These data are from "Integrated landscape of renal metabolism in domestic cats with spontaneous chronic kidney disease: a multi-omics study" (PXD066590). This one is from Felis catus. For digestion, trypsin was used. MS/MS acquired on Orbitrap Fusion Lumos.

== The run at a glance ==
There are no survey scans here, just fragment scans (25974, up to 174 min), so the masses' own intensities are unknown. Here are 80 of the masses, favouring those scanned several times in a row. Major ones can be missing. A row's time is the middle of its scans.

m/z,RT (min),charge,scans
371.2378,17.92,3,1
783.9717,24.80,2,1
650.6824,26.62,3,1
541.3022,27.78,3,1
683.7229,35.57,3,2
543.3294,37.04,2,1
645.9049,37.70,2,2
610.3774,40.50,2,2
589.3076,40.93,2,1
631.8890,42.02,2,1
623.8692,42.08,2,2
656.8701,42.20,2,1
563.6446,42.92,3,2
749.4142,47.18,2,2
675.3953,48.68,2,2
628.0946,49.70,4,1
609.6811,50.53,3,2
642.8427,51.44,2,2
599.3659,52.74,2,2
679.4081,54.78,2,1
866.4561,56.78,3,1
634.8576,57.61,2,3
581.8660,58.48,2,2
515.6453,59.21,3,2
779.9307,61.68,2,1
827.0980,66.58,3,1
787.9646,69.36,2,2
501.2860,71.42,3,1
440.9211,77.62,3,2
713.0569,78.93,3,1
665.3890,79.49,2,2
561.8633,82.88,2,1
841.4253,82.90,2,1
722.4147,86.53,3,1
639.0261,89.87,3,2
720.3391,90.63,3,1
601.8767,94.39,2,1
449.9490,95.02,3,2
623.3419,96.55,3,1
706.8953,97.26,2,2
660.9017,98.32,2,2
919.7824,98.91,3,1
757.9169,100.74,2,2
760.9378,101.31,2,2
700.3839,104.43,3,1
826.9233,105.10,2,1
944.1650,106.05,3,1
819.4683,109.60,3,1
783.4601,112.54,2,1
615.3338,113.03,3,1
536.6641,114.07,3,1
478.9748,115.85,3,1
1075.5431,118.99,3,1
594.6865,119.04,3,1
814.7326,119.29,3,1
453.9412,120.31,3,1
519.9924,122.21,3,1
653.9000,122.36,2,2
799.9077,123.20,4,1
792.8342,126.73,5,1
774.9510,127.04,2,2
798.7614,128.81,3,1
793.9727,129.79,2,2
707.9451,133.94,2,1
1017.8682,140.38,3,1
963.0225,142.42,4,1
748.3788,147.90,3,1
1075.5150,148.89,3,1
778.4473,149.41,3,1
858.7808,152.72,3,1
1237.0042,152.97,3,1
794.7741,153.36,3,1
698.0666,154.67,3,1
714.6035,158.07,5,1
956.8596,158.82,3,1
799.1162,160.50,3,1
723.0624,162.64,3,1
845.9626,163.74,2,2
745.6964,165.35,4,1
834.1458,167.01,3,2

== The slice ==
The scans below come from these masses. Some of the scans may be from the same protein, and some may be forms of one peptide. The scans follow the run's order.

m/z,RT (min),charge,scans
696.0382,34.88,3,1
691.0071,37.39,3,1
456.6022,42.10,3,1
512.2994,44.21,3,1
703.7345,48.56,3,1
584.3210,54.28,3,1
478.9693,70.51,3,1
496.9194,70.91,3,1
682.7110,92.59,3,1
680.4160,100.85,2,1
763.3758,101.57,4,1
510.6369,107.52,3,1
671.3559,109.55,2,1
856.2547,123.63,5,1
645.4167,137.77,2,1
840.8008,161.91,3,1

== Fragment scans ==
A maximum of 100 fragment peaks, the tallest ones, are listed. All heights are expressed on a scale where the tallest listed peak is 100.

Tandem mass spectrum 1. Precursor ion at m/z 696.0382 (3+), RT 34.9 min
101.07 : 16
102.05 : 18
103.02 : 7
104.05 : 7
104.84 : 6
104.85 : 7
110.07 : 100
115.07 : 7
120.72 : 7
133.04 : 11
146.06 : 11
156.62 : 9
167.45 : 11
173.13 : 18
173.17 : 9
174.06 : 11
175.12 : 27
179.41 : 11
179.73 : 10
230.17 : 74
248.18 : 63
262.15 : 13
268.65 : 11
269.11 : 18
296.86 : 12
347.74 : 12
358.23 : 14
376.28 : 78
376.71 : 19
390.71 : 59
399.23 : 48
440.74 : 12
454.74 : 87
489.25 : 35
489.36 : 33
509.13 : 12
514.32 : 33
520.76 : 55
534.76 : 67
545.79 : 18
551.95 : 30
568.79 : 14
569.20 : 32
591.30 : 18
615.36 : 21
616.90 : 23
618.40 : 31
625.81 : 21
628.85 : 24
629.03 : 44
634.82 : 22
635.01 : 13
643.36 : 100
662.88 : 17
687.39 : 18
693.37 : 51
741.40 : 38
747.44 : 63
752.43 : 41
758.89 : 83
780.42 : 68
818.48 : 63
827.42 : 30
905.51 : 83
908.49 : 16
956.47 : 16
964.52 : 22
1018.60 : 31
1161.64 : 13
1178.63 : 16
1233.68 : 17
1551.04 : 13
Possible peptides:
#1 (tmt)-QGVEHQC(cam)LSAEELK(tmt)	0.99
Annotation:
376.28 → y1 +K(tmt)
489.36 → y2 +L
618.40 → y3 +E
747.44 → y4 +E
818.48 → y5 +A
905.51 → y6 +S
1018.60 → y7 +L
1178.63 → y8 +C(cam)
358.23 → b1 +(tmt)-Q
514.32 → b3 +GV
643.36 → b4 +E
780.42 → b5 +H
390.71 → b5++
908.49 → b6 +Q
454.74 → b6++
534.76 → b7++ +C(cam)
591.30 → b8++ +L
634.82 → b9++ +S
827.42 → y12-H2O++
625.81 → b9-H2O++
615.36 → a4
752.43 → a5
101.07 → imm. Q
102.05 → imm. E
110.07 → imm. H
133.04 → imm. C(cam)
230.17 → cleaved tag

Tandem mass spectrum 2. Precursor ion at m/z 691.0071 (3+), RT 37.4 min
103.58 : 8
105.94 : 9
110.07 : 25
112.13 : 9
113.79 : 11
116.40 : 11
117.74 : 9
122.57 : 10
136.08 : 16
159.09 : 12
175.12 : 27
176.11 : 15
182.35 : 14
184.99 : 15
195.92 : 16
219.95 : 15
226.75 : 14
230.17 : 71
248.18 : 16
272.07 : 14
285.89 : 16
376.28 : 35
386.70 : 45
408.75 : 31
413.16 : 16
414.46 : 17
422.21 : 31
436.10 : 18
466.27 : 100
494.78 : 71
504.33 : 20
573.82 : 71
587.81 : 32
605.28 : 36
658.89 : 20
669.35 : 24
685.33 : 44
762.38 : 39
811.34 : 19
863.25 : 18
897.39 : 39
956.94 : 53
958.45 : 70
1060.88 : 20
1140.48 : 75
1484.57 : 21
Possible peptides:
#1 (tmt)-K(tmt)NDDGWYEGVC(cam)NR	0.99
Annotation:
175.12 → y1 +R
605.28 → y5
897.39 → y7 +YE
1140.48 → y9 +GW
1484.57 → y12 +NDD
408.75 → b3++ +(tmt)-K(tmt)ND
466.27 → b4++ +D
494.78 → b5++ +G
587.81 → b6++ +W
669.35 → b7++ +Y
762.38 → b9++ +EG
685.33 → precursor-NH3+++
136.08 → imm. Y
159.09 → imm. W
230.17 → cleaved tag

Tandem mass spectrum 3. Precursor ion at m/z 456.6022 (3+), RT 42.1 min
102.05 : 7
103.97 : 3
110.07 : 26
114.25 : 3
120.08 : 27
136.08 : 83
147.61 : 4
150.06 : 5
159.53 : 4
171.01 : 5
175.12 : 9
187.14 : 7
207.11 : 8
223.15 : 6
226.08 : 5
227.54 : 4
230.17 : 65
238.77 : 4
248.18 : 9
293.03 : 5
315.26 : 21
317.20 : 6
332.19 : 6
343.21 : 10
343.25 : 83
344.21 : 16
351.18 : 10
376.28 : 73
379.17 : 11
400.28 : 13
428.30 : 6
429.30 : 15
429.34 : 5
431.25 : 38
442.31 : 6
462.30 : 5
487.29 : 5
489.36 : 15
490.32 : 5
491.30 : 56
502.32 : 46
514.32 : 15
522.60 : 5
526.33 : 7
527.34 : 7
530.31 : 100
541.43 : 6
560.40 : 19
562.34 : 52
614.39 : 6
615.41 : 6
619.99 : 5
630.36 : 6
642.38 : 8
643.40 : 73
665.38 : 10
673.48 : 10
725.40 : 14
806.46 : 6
Possible peptides:
#1 (tmt)-SGGVLYADK(tmt)	0.99
Annotation:
376.28 → y1 +K(tmt)
491.30 → y2 +D
562.34 → y3 +A
725.40 → y4 +Y
317.20 → b1 +(tmt)-S
431.25 → b3 +GG
530.31 → b4 +V
643.40 → b5 +L
806.46 → b6 +Y
502.32 → a4
615.41 → a5
136.08 → imm. Y
230.17 → cleaved tag

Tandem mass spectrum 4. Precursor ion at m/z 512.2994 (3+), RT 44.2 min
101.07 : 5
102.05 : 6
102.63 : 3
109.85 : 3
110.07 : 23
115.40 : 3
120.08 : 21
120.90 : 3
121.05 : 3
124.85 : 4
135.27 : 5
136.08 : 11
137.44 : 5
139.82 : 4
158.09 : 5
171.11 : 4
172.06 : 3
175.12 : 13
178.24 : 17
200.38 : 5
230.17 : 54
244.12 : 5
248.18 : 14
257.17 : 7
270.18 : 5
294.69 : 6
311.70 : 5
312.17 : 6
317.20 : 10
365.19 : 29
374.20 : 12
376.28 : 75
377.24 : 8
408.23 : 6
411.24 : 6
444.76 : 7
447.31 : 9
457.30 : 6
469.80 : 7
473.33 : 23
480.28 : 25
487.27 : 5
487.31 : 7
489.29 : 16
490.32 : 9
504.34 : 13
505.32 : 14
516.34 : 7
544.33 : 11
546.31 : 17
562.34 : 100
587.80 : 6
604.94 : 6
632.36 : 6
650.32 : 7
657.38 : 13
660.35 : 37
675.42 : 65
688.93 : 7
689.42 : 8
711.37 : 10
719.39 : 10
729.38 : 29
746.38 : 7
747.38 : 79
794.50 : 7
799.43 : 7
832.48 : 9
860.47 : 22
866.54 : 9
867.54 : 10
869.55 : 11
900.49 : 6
Possible peptides:
#1 (tmt)-SATGNSILGEK(tmt)	0.99
Annotation:
376.28 → y1 +K(tmt)
505.32 → y2 +E
562.34 → y3 +G
675.42 → y4 +L
317.20 → b1 +(tmt)-S
489.29 → b3 +AT
546.31 → b4 +G
660.35 → b5 +N
747.38 → b6 +S
860.47 → b7 +I
487.31 → y2-H2O
544.33 → y3-H2O
729.38 → b6-H2O
632.36 → a5
719.39 → a6
832.48 → a7
171.11 → internal-LG
102.05 → imm. E
230.17 → cleaved tag

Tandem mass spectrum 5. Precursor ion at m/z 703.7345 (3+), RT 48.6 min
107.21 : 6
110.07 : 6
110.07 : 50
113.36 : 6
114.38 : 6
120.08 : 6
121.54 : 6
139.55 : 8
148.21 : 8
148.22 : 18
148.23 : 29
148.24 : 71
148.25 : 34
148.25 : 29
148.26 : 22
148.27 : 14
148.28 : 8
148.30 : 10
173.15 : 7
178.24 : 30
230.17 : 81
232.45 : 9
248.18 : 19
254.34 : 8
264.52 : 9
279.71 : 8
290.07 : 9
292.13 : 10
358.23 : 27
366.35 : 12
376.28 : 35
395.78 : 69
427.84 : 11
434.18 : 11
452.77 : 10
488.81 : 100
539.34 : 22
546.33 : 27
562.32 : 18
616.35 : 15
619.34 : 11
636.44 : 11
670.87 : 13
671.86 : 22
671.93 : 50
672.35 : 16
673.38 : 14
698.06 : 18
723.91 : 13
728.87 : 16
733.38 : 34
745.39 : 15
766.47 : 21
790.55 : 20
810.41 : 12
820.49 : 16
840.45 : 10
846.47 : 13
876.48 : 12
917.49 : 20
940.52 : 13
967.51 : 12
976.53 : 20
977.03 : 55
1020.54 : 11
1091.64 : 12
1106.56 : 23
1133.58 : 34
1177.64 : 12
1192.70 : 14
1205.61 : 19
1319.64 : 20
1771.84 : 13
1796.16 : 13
Possible peptides:
#1 (tmt)-QGFGNIATN(deam)ADGK(tmt)K(tmt)	0.99
Annotation:
376.28 → y1 +K(tmt)
790.55 → y3 +GK(tmt)
395.78 → y3++
488.81 → y5++ +AD
1091.64 → y6 +N(deam)
546.33 → y6++
1192.70 → y7 +T
876.48 → y13++
358.23 → b1 +(tmt)-Q
562.32 → b3 +GF
619.34 → b4 +G
733.38 → b5 +N
846.47 → b6 +I
917.49 → b7 +A
1133.58 → b9 +TN(deam)
1319.64 → b11 +AD
698.06 → precursor-NH3+++
120.08 → imm. F
230.17 → cleaved tag

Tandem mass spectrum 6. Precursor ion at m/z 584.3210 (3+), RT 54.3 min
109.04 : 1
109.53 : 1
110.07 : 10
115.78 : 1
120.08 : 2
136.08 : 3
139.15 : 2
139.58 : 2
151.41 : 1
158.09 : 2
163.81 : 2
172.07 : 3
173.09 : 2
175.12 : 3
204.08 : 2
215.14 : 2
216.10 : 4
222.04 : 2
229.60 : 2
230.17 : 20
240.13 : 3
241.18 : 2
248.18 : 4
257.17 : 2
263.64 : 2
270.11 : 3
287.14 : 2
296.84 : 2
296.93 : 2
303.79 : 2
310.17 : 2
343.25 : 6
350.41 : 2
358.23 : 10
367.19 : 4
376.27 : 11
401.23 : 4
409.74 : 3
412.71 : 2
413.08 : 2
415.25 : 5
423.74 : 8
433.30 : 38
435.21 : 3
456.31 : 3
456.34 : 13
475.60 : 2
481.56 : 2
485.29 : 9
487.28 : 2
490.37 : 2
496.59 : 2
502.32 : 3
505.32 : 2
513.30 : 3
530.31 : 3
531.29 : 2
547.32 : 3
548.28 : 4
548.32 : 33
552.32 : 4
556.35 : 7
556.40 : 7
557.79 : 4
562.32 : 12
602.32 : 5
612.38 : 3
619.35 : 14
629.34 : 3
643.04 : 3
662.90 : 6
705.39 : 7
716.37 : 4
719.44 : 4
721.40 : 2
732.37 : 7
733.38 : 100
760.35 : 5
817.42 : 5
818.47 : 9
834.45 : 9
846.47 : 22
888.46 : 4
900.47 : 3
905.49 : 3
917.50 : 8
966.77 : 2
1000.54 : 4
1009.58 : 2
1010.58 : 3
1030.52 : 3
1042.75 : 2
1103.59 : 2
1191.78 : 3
Compared with scan 5, this peptide measures about 358.24 Da lighter. Recurring here: that scan's b1, b3, b5, b6, b7 and y1. Shifted by that mass: that scan's y7 to 834.45 (y6 here).
Possible peptides:
#1 (tmt)-QGFGNIATNADGK(tmt)	0.99
Annotation:
376.27 → y1 +K(tmt)
433.30 → y2 +G
548.32 → y3 +D
834.45 → y6 +TNA
905.49 → y7 +A
358.23 → b1 +(tmt)-Q
415.25 → b2 +G
562.32 → b3 +F
733.38 → b5 +GN
846.47 → b6 +I
917.50 → b7 +A
530.31 → y3-H2O
531.29 → y3-NH3
817.42 → y6-NH3
888.46 → y7-NH3
602.32 → b4-NH3
900.47 → b7-NH3
1000.54 → b8-H2O
705.39 → a5
818.47 → a6
172.07 → internal-GN
173.09 → internal-AT
216.10 → internal-TN
287.14 → internal-ATN
120.08 → imm. F
230.17 → cleaved tag

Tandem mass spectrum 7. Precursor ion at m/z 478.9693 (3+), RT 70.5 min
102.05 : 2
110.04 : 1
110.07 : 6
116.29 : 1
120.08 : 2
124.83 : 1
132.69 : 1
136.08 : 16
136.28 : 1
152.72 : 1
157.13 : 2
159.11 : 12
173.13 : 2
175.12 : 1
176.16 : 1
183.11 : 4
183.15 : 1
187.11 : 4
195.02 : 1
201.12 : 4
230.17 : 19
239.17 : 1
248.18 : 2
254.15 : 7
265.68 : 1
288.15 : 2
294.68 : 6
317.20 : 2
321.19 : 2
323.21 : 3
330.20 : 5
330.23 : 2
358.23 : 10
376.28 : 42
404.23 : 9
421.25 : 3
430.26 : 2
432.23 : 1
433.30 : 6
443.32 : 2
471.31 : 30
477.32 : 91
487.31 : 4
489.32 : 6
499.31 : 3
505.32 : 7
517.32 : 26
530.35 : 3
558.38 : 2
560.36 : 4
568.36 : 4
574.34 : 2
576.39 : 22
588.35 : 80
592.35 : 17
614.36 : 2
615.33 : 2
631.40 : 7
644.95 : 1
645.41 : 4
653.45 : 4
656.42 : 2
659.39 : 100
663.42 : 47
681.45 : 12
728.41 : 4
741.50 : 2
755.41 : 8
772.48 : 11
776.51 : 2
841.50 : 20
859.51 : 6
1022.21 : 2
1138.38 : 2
Possible peptides:
#1 (tmt)-SSIAAISVTK(tmt)	0.99
Annotation:
376.28 → y1 +K(tmt)
477.32 → y2 +T
239.17 → y2++
576.39 → y3 +V
663.42 → y4 +S
776.51 → y5 +I
317.20 → b1 +(tmt)-S
404.23 → b2 +S
517.32 → b3 +I
588.35 → b4 +A
659.39 → b5 +A
772.48 → b6 +I
859.51 → b7 +S
558.38 → y3-H2O
645.41 → y4-H2O
323.21 → y4-H2O++
499.31 → b3-H2O
841.50 → b7-H2O
489.32 → a3
560.36 → a4
631.40 → a5
159.11 → internal-SV-CO
173.13 → internal-SI-CO
183.11 → internal-SI-H2O
187.11 → internal-SV
201.12 → internal-SI
288.15 → internal-SVT
230.17 → cleaved tag

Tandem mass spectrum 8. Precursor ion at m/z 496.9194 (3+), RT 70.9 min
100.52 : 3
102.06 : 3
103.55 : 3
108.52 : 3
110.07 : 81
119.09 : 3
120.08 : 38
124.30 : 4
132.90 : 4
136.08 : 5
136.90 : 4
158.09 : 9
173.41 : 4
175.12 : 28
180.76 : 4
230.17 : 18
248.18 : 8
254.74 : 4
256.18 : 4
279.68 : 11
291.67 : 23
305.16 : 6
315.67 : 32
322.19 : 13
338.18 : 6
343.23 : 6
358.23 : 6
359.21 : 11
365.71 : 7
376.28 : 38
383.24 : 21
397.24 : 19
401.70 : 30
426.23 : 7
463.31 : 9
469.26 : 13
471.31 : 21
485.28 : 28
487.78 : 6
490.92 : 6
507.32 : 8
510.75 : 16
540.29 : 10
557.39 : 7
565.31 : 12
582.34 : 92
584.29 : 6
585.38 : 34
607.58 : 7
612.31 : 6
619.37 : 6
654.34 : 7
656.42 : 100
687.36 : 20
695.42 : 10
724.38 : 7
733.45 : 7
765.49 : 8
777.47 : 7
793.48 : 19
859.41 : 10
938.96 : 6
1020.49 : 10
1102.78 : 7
Possible peptides: not identified

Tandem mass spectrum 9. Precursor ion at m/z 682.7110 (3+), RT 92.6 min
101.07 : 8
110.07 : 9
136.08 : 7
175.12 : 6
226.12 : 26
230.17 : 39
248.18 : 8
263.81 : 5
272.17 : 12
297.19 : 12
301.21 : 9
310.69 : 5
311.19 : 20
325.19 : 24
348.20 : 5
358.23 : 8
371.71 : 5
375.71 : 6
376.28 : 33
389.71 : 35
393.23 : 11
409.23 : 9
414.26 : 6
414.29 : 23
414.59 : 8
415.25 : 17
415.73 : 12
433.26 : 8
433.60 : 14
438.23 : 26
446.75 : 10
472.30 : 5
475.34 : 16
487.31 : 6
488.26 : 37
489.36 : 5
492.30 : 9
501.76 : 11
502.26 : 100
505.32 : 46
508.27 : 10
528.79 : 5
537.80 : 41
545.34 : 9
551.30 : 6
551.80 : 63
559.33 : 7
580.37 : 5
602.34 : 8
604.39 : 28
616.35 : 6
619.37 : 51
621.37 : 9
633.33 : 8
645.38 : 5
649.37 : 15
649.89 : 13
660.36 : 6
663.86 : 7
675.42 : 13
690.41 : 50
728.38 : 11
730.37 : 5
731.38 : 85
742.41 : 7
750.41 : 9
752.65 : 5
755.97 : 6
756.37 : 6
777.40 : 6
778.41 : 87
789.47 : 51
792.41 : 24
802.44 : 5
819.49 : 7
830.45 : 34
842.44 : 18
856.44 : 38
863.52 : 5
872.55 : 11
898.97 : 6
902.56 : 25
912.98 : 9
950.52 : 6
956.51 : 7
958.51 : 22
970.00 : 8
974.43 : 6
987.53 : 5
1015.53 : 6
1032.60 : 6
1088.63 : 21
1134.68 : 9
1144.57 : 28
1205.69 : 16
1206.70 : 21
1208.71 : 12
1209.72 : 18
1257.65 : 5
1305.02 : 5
Possible peptides:
#1 (tmt)-ELSGDVQGELVAPLHPR	0.99
Annotation:
175.12 → y1 +R
272.17 → y2 +P
409.23 → y3 +H
619.37 → y5 +PL
690.41 → y6 +A
789.47 → y7 +V
902.56 → y8 +L
1088.63 → y10 +GE
472.30 → b2 +(tmt)-EL
559.33 → b3 +S
616.35 → b4 +G
731.38 → b5 +D
830.45 → b6 +V
958.51 → b7 +Q
1015.53 → b8 +G
1144.57 → b9 +E
1257.65 → b10 +L
602.34 → y5-NH3
649.37 → y12-H2O++
987.53 → a8
348.20 → internal-PLH
101.07 → imm. Q
110.07 → imm. H
230.17 → cleaved tag

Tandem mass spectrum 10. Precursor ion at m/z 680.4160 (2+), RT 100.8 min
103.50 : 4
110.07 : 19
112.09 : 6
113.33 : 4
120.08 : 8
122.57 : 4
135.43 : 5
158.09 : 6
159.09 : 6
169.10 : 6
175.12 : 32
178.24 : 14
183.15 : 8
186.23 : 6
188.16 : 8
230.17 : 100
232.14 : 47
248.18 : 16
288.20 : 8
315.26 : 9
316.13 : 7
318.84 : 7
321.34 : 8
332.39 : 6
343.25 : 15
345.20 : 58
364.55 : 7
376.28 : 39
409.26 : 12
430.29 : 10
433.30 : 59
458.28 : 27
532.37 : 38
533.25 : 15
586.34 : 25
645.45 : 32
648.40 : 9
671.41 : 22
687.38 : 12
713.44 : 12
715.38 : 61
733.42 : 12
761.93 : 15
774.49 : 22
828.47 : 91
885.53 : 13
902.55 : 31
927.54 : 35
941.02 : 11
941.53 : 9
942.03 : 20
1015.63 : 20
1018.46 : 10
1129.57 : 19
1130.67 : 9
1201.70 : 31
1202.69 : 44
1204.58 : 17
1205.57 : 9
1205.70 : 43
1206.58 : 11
Possible peptides:
#1 (tmt)-DIQELVGK(tmt)	0.99
Annotation:
376.28 → y1 +K(tmt)
433.30 → y2 +G
532.37 → y3 +V
645.45 → y4 +L
774.49 → y5 +E
902.55 → y6 +Q
1015.63 → y7 +I
345.20 → b1 +(tmt)-D
458.28 → b2 +I
586.34 → b3 +Q
715.38 → b4 +E
828.47 → b5 +L
927.54 → b6 +V
885.53 → y6-NH3
430.29 → a2
687.38 → a4
671.41 → precursor-H2O++
230.17 → cleaved tag

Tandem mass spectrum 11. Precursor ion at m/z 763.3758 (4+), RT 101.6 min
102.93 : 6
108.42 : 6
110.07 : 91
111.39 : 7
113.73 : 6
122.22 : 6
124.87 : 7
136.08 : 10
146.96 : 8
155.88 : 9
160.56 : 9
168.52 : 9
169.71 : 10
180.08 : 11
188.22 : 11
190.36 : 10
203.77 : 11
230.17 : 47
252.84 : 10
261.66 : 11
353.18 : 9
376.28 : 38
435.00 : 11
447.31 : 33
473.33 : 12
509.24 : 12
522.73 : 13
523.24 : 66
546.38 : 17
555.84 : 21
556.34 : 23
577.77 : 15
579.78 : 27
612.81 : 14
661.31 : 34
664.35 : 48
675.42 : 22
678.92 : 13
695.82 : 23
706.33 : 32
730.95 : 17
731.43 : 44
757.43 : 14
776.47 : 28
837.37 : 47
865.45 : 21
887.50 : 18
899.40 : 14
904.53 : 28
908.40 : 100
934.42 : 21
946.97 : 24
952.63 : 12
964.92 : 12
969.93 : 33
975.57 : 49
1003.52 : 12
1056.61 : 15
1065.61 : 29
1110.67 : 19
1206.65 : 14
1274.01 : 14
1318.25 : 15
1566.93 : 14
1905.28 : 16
Possible peptides:
#1 (tmt)-SEMEMAHLYSLC(cam)DAAHAQTEVAK(tmt)	0.99
Annotation:
376.28 → y1 +K(tmt)
447.31 → y2 +A
546.38 → y3 +V
675.42 → y4 +E
776.47 → y5 +T
904.53 → y6 +Q
975.57 → y7 +A
865.45 → y14++
946.97 → y15++ +Y
1003.52 → y16++ +L
706.33 → b4
837.37 → b5 +M
908.40 → b6 +A
523.24 → b7++ +H
579.78 → b8++ +L
661.31 → b9++ +Y
934.42 → b14++
969.93 → b15++ +A
887.50 → y6-NH3
695.82 → b10-H2O++
110.07 → imm. H
136.08 → imm. Y
230.17 → cleaved tag

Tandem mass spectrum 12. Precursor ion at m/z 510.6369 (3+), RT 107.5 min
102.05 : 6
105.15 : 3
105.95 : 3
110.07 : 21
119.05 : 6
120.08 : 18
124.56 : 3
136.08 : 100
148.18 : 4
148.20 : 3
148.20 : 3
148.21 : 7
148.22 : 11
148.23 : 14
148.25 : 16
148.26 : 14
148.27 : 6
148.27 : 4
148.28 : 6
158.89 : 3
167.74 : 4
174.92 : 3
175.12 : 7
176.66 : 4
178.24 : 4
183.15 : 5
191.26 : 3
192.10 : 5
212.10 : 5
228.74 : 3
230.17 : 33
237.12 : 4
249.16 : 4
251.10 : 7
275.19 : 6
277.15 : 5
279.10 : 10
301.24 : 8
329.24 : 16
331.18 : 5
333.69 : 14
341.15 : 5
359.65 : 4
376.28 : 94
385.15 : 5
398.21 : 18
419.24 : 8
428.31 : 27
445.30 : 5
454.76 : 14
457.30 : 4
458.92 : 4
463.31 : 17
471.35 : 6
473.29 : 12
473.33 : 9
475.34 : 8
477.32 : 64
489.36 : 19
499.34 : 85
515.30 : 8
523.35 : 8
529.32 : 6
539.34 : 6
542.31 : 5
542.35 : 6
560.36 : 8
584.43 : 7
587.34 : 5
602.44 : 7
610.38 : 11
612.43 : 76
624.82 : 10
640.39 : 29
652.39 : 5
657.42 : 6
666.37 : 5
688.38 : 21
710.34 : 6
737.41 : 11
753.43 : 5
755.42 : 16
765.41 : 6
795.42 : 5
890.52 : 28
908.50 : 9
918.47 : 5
Possible peptides:
#1 (tmt)-VVAIYDYTK(tmt)	0.99
Annotation:
376.28 → y1 +K(tmt)
477.32 → y2 +T
640.39 → y3 +Y
755.42 → y4 +D
918.47 → y5 +Y
329.24 → b1 +(tmt)-V
428.31 → b2 +V
499.34 → b3 +A
612.43 → b4 +I
890.52 → b6 +YD
737.41 → y4-H2O
301.24 → a1
471.35 → a3
584.43 → a4
249.16 → internal-IY-CO
251.10 → internal-YD-CO
277.15 → internal-IY
279.10 → internal-YD
136.08 → imm. Y
230.17 → cleaved tag

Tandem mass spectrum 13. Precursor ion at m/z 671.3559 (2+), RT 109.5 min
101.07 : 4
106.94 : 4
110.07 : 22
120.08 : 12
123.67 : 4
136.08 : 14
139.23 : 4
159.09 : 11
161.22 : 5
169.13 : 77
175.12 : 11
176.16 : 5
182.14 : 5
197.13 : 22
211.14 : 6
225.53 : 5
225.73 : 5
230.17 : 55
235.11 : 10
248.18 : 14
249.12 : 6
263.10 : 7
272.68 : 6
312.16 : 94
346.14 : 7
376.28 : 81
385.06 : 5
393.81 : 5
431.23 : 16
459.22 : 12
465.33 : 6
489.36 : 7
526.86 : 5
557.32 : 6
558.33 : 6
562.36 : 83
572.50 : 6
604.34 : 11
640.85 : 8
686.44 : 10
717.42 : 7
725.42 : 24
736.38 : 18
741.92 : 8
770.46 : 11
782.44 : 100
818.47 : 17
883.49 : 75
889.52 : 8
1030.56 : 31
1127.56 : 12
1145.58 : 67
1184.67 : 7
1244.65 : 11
Possible peptides:
#1 PVDFTGYWK(tmt)	0.99
Annotation:
376.28 → y1 +K(tmt)
562.36 → y2 +W
725.42 → y3 +Y
782.44 → y4 +G
883.49 → y5 +T
1030.56 → y6 +F
1145.58 → y7 +D
1244.65 → y8 +V
197.13 → b2 +PV
312.16 → b3 +D
459.22 → b4 +F
1127.56 → y7-H2O
169.13 → a2
431.23 → a4
235.11 → internal-DF-CO
249.12 → internal-FT
263.10 → internal-DF
120.08 → imm. F
136.08 → imm. Y
159.09 → imm. W
230.17 → cleaved tag

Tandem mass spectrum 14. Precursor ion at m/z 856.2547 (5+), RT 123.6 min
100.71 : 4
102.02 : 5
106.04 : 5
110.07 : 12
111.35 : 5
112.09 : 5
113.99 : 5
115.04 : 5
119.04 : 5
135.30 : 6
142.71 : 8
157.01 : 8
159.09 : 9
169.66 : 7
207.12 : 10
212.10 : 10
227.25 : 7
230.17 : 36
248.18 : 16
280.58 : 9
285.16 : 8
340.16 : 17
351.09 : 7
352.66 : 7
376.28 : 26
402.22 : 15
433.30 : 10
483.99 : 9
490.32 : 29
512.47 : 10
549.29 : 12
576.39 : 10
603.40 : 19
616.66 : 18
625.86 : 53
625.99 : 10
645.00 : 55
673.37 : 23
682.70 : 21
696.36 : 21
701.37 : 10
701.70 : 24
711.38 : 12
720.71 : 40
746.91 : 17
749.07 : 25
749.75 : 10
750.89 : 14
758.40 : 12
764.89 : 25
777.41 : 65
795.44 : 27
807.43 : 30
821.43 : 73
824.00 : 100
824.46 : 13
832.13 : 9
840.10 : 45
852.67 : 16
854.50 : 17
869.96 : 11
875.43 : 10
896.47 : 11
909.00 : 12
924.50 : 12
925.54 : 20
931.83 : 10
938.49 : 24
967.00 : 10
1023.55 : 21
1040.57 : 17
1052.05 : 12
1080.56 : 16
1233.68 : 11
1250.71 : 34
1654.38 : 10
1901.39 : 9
Possible peptides:
#1 (tmt)-GDFFPPERPQQLPHGLGGIGMGLGPGGQPIDANHLNK(tmt)	0.99
Annotation:
376.28 → y1 +K(tmt)
490.32 → y2 +N
603.40 → y3 +L
854.50 → y5 +NH
925.54 → y6 +A
1040.57 → y7 +D
1250.71 → y9 +PI
625.86 → y9++
746.91 → y12++ +GGQ
795.44 → y13++ +P
909.00 → y16++ +GLG
402.22 → b2 +(tmt)-GD
549.29 → b3 +F
696.36 → b4 +F
764.89 → b11++
821.43 → b12++ +L
869.96 → b13++ +P
938.49 → b14++ +H
625.99 → b14+++
967.00 → b15++ +G
645.00 → b15+++
1023.55 → b16++ +L
682.70 → b16+++
1052.05 → b17++ +G
701.70 → b17+++
1080.56 → b18++ +G
720.71 → b18+++
758.40 → b19+++ +I
777.41 → b20+++ +G
840.10 → b22+++ +MG
1233.68 → y9-NH3
212.10 → internal-GPG
285.16 → internal-GLGG
340.16 → internal-PGGQ
701.37 → internal-PQQLPH
110.07 → imm. H
230.17 → cleaved tag

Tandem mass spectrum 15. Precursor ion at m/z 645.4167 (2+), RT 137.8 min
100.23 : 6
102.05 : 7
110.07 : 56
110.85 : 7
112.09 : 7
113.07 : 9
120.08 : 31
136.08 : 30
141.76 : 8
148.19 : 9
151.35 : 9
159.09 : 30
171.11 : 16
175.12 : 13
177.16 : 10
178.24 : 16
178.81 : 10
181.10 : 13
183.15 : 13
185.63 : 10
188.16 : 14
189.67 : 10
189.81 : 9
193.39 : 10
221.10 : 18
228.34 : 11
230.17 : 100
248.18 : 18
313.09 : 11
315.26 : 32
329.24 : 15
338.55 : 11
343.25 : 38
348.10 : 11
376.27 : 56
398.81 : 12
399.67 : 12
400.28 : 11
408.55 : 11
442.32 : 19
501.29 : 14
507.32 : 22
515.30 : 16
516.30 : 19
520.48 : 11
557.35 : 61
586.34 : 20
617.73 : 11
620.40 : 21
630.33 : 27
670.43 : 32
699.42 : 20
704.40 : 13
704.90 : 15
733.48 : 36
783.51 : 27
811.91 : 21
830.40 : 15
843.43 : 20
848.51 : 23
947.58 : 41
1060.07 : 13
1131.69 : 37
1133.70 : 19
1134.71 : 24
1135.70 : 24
Possible peptides:
#1 (tmt)-IVDLIMK(tmt)	0.99
Annotation:
376.27 → y1 +K(tmt)
507.32 → y2 +M
620.40 → y3 +I
733.48 → y4 +L
848.51 → y5 +D
947.58 → y6 +V
343.25 → b1 +(tmt)-I
442.32 → b2 +V
557.35 → b3 +D
670.43 → b4 +L
783.51 → b5 +I
315.26 → a1
230.17 → cleaved tag

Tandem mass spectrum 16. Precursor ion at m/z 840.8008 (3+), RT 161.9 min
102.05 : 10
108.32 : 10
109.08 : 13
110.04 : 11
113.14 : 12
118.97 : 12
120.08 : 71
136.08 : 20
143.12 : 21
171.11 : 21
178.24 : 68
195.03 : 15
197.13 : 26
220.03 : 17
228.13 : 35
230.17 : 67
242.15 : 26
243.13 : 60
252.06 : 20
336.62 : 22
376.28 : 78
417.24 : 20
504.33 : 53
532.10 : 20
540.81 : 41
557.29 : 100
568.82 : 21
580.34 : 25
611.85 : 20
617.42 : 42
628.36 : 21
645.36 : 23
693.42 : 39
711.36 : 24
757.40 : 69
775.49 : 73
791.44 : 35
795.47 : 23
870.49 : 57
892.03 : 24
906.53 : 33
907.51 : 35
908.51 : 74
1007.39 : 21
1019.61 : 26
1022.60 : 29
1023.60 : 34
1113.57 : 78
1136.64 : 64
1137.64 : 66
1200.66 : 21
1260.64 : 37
Possible peptides:
#1 (tmt)-NGQVELNEFLQLMSAIQK(tmt)	0.99
Annotation:
376.28 → y1 +K(tmt)
504.33 → y2 +Q
617.42 → y3 +I
775.49 → y5 +SA
906.53 → y6 +M
1019.61 → y7 +L
628.36 → b4
757.40 → b5 +E
870.49 → b6 +L
1113.57 → b8 +NE
1260.64 → b9 +F
102.05 → imm. E
120.08 → imm. F
230.17 → cleaved tag

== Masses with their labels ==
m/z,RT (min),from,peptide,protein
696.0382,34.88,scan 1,(tmt)-QGVEHQC(cam)LSAEELK(tmt),PIPOX
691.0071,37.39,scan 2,(tmt)-K(tmt)NDDGWYEGVC(cam)NR,ABI1
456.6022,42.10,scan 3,(tmt)-SGGVLYADK(tmt),PIPOX
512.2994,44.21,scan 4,(tmt)-SATGNSILGEK(tmt),AIG1-type G domain-containing protein (A0ABI8AAE0)
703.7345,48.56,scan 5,(tmt)-QGFGNIATN(deam)ADGK(tmt)K(tmt),FGB
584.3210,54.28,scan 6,(tmt)-QGFGNIATNADGK(tmt),FGB
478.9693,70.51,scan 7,(tmt)-SSIAAISVTK(tmt),AIG1-type G domain-containing protein (A0ABI8AAE0)
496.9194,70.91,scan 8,unassigned,-
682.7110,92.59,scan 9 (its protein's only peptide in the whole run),(tmt)-ELSGDVQGELVAPLHPR,PLEKHG3 (rests on one peptide)
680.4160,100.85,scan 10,(tmt)-DIQELVGK(tmt),AIG1-type G domain-containing protein (A0ABI8AAE0)
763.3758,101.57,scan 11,(tmt)-SEMEMAHLYSLC(cam)DAAHAQTEVAK(tmt),TOMM70
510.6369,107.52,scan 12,(tmt)-VVAIYDYTK(tmt),ABI1
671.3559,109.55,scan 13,PVDFTGYWK(tmt),RBP1
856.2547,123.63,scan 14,(tmt)-GDFFPPERPQQLPHGLGGIGMGLGPGGQPIDANHLNK(tmt),HNRNPM
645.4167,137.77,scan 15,(tmt)-IVDLIMK(tmt),AIG1-type G domain-containing protein (A0ABI8AAE0)
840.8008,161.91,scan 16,(tmt)-NGQVELNEFLQLMSAIQK(tmt),GPD2

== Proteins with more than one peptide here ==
- Scans 1 and 3: 2 peptides of FAD dependent oxidoreductase domain-containing protein (PIPOX, A0ABI8ALK1). These scans cover residues 113-126 and 145-153 of its 392 residues.
- Scans 2 and 12: 2 peptides of Abl interactor 1 (ABI1, A0ABI7YS12). These scans cover residues 451-459 and 478-490 of its 508 residues.
- Scans 4, 7, 10 and 15: 4 peptides of AIG1-type G domain-containing protein (A0ABI8AAE0). These scans cover residues 164-174, 178-187, 294-301 and 425-431 of its 447 residues.
- Scans 5 and 6: 2 peptides of Fibrinogen beta chain (FGB, A0ABI7Z0Z5). These scans cover residues 341-354 of its 531 residues.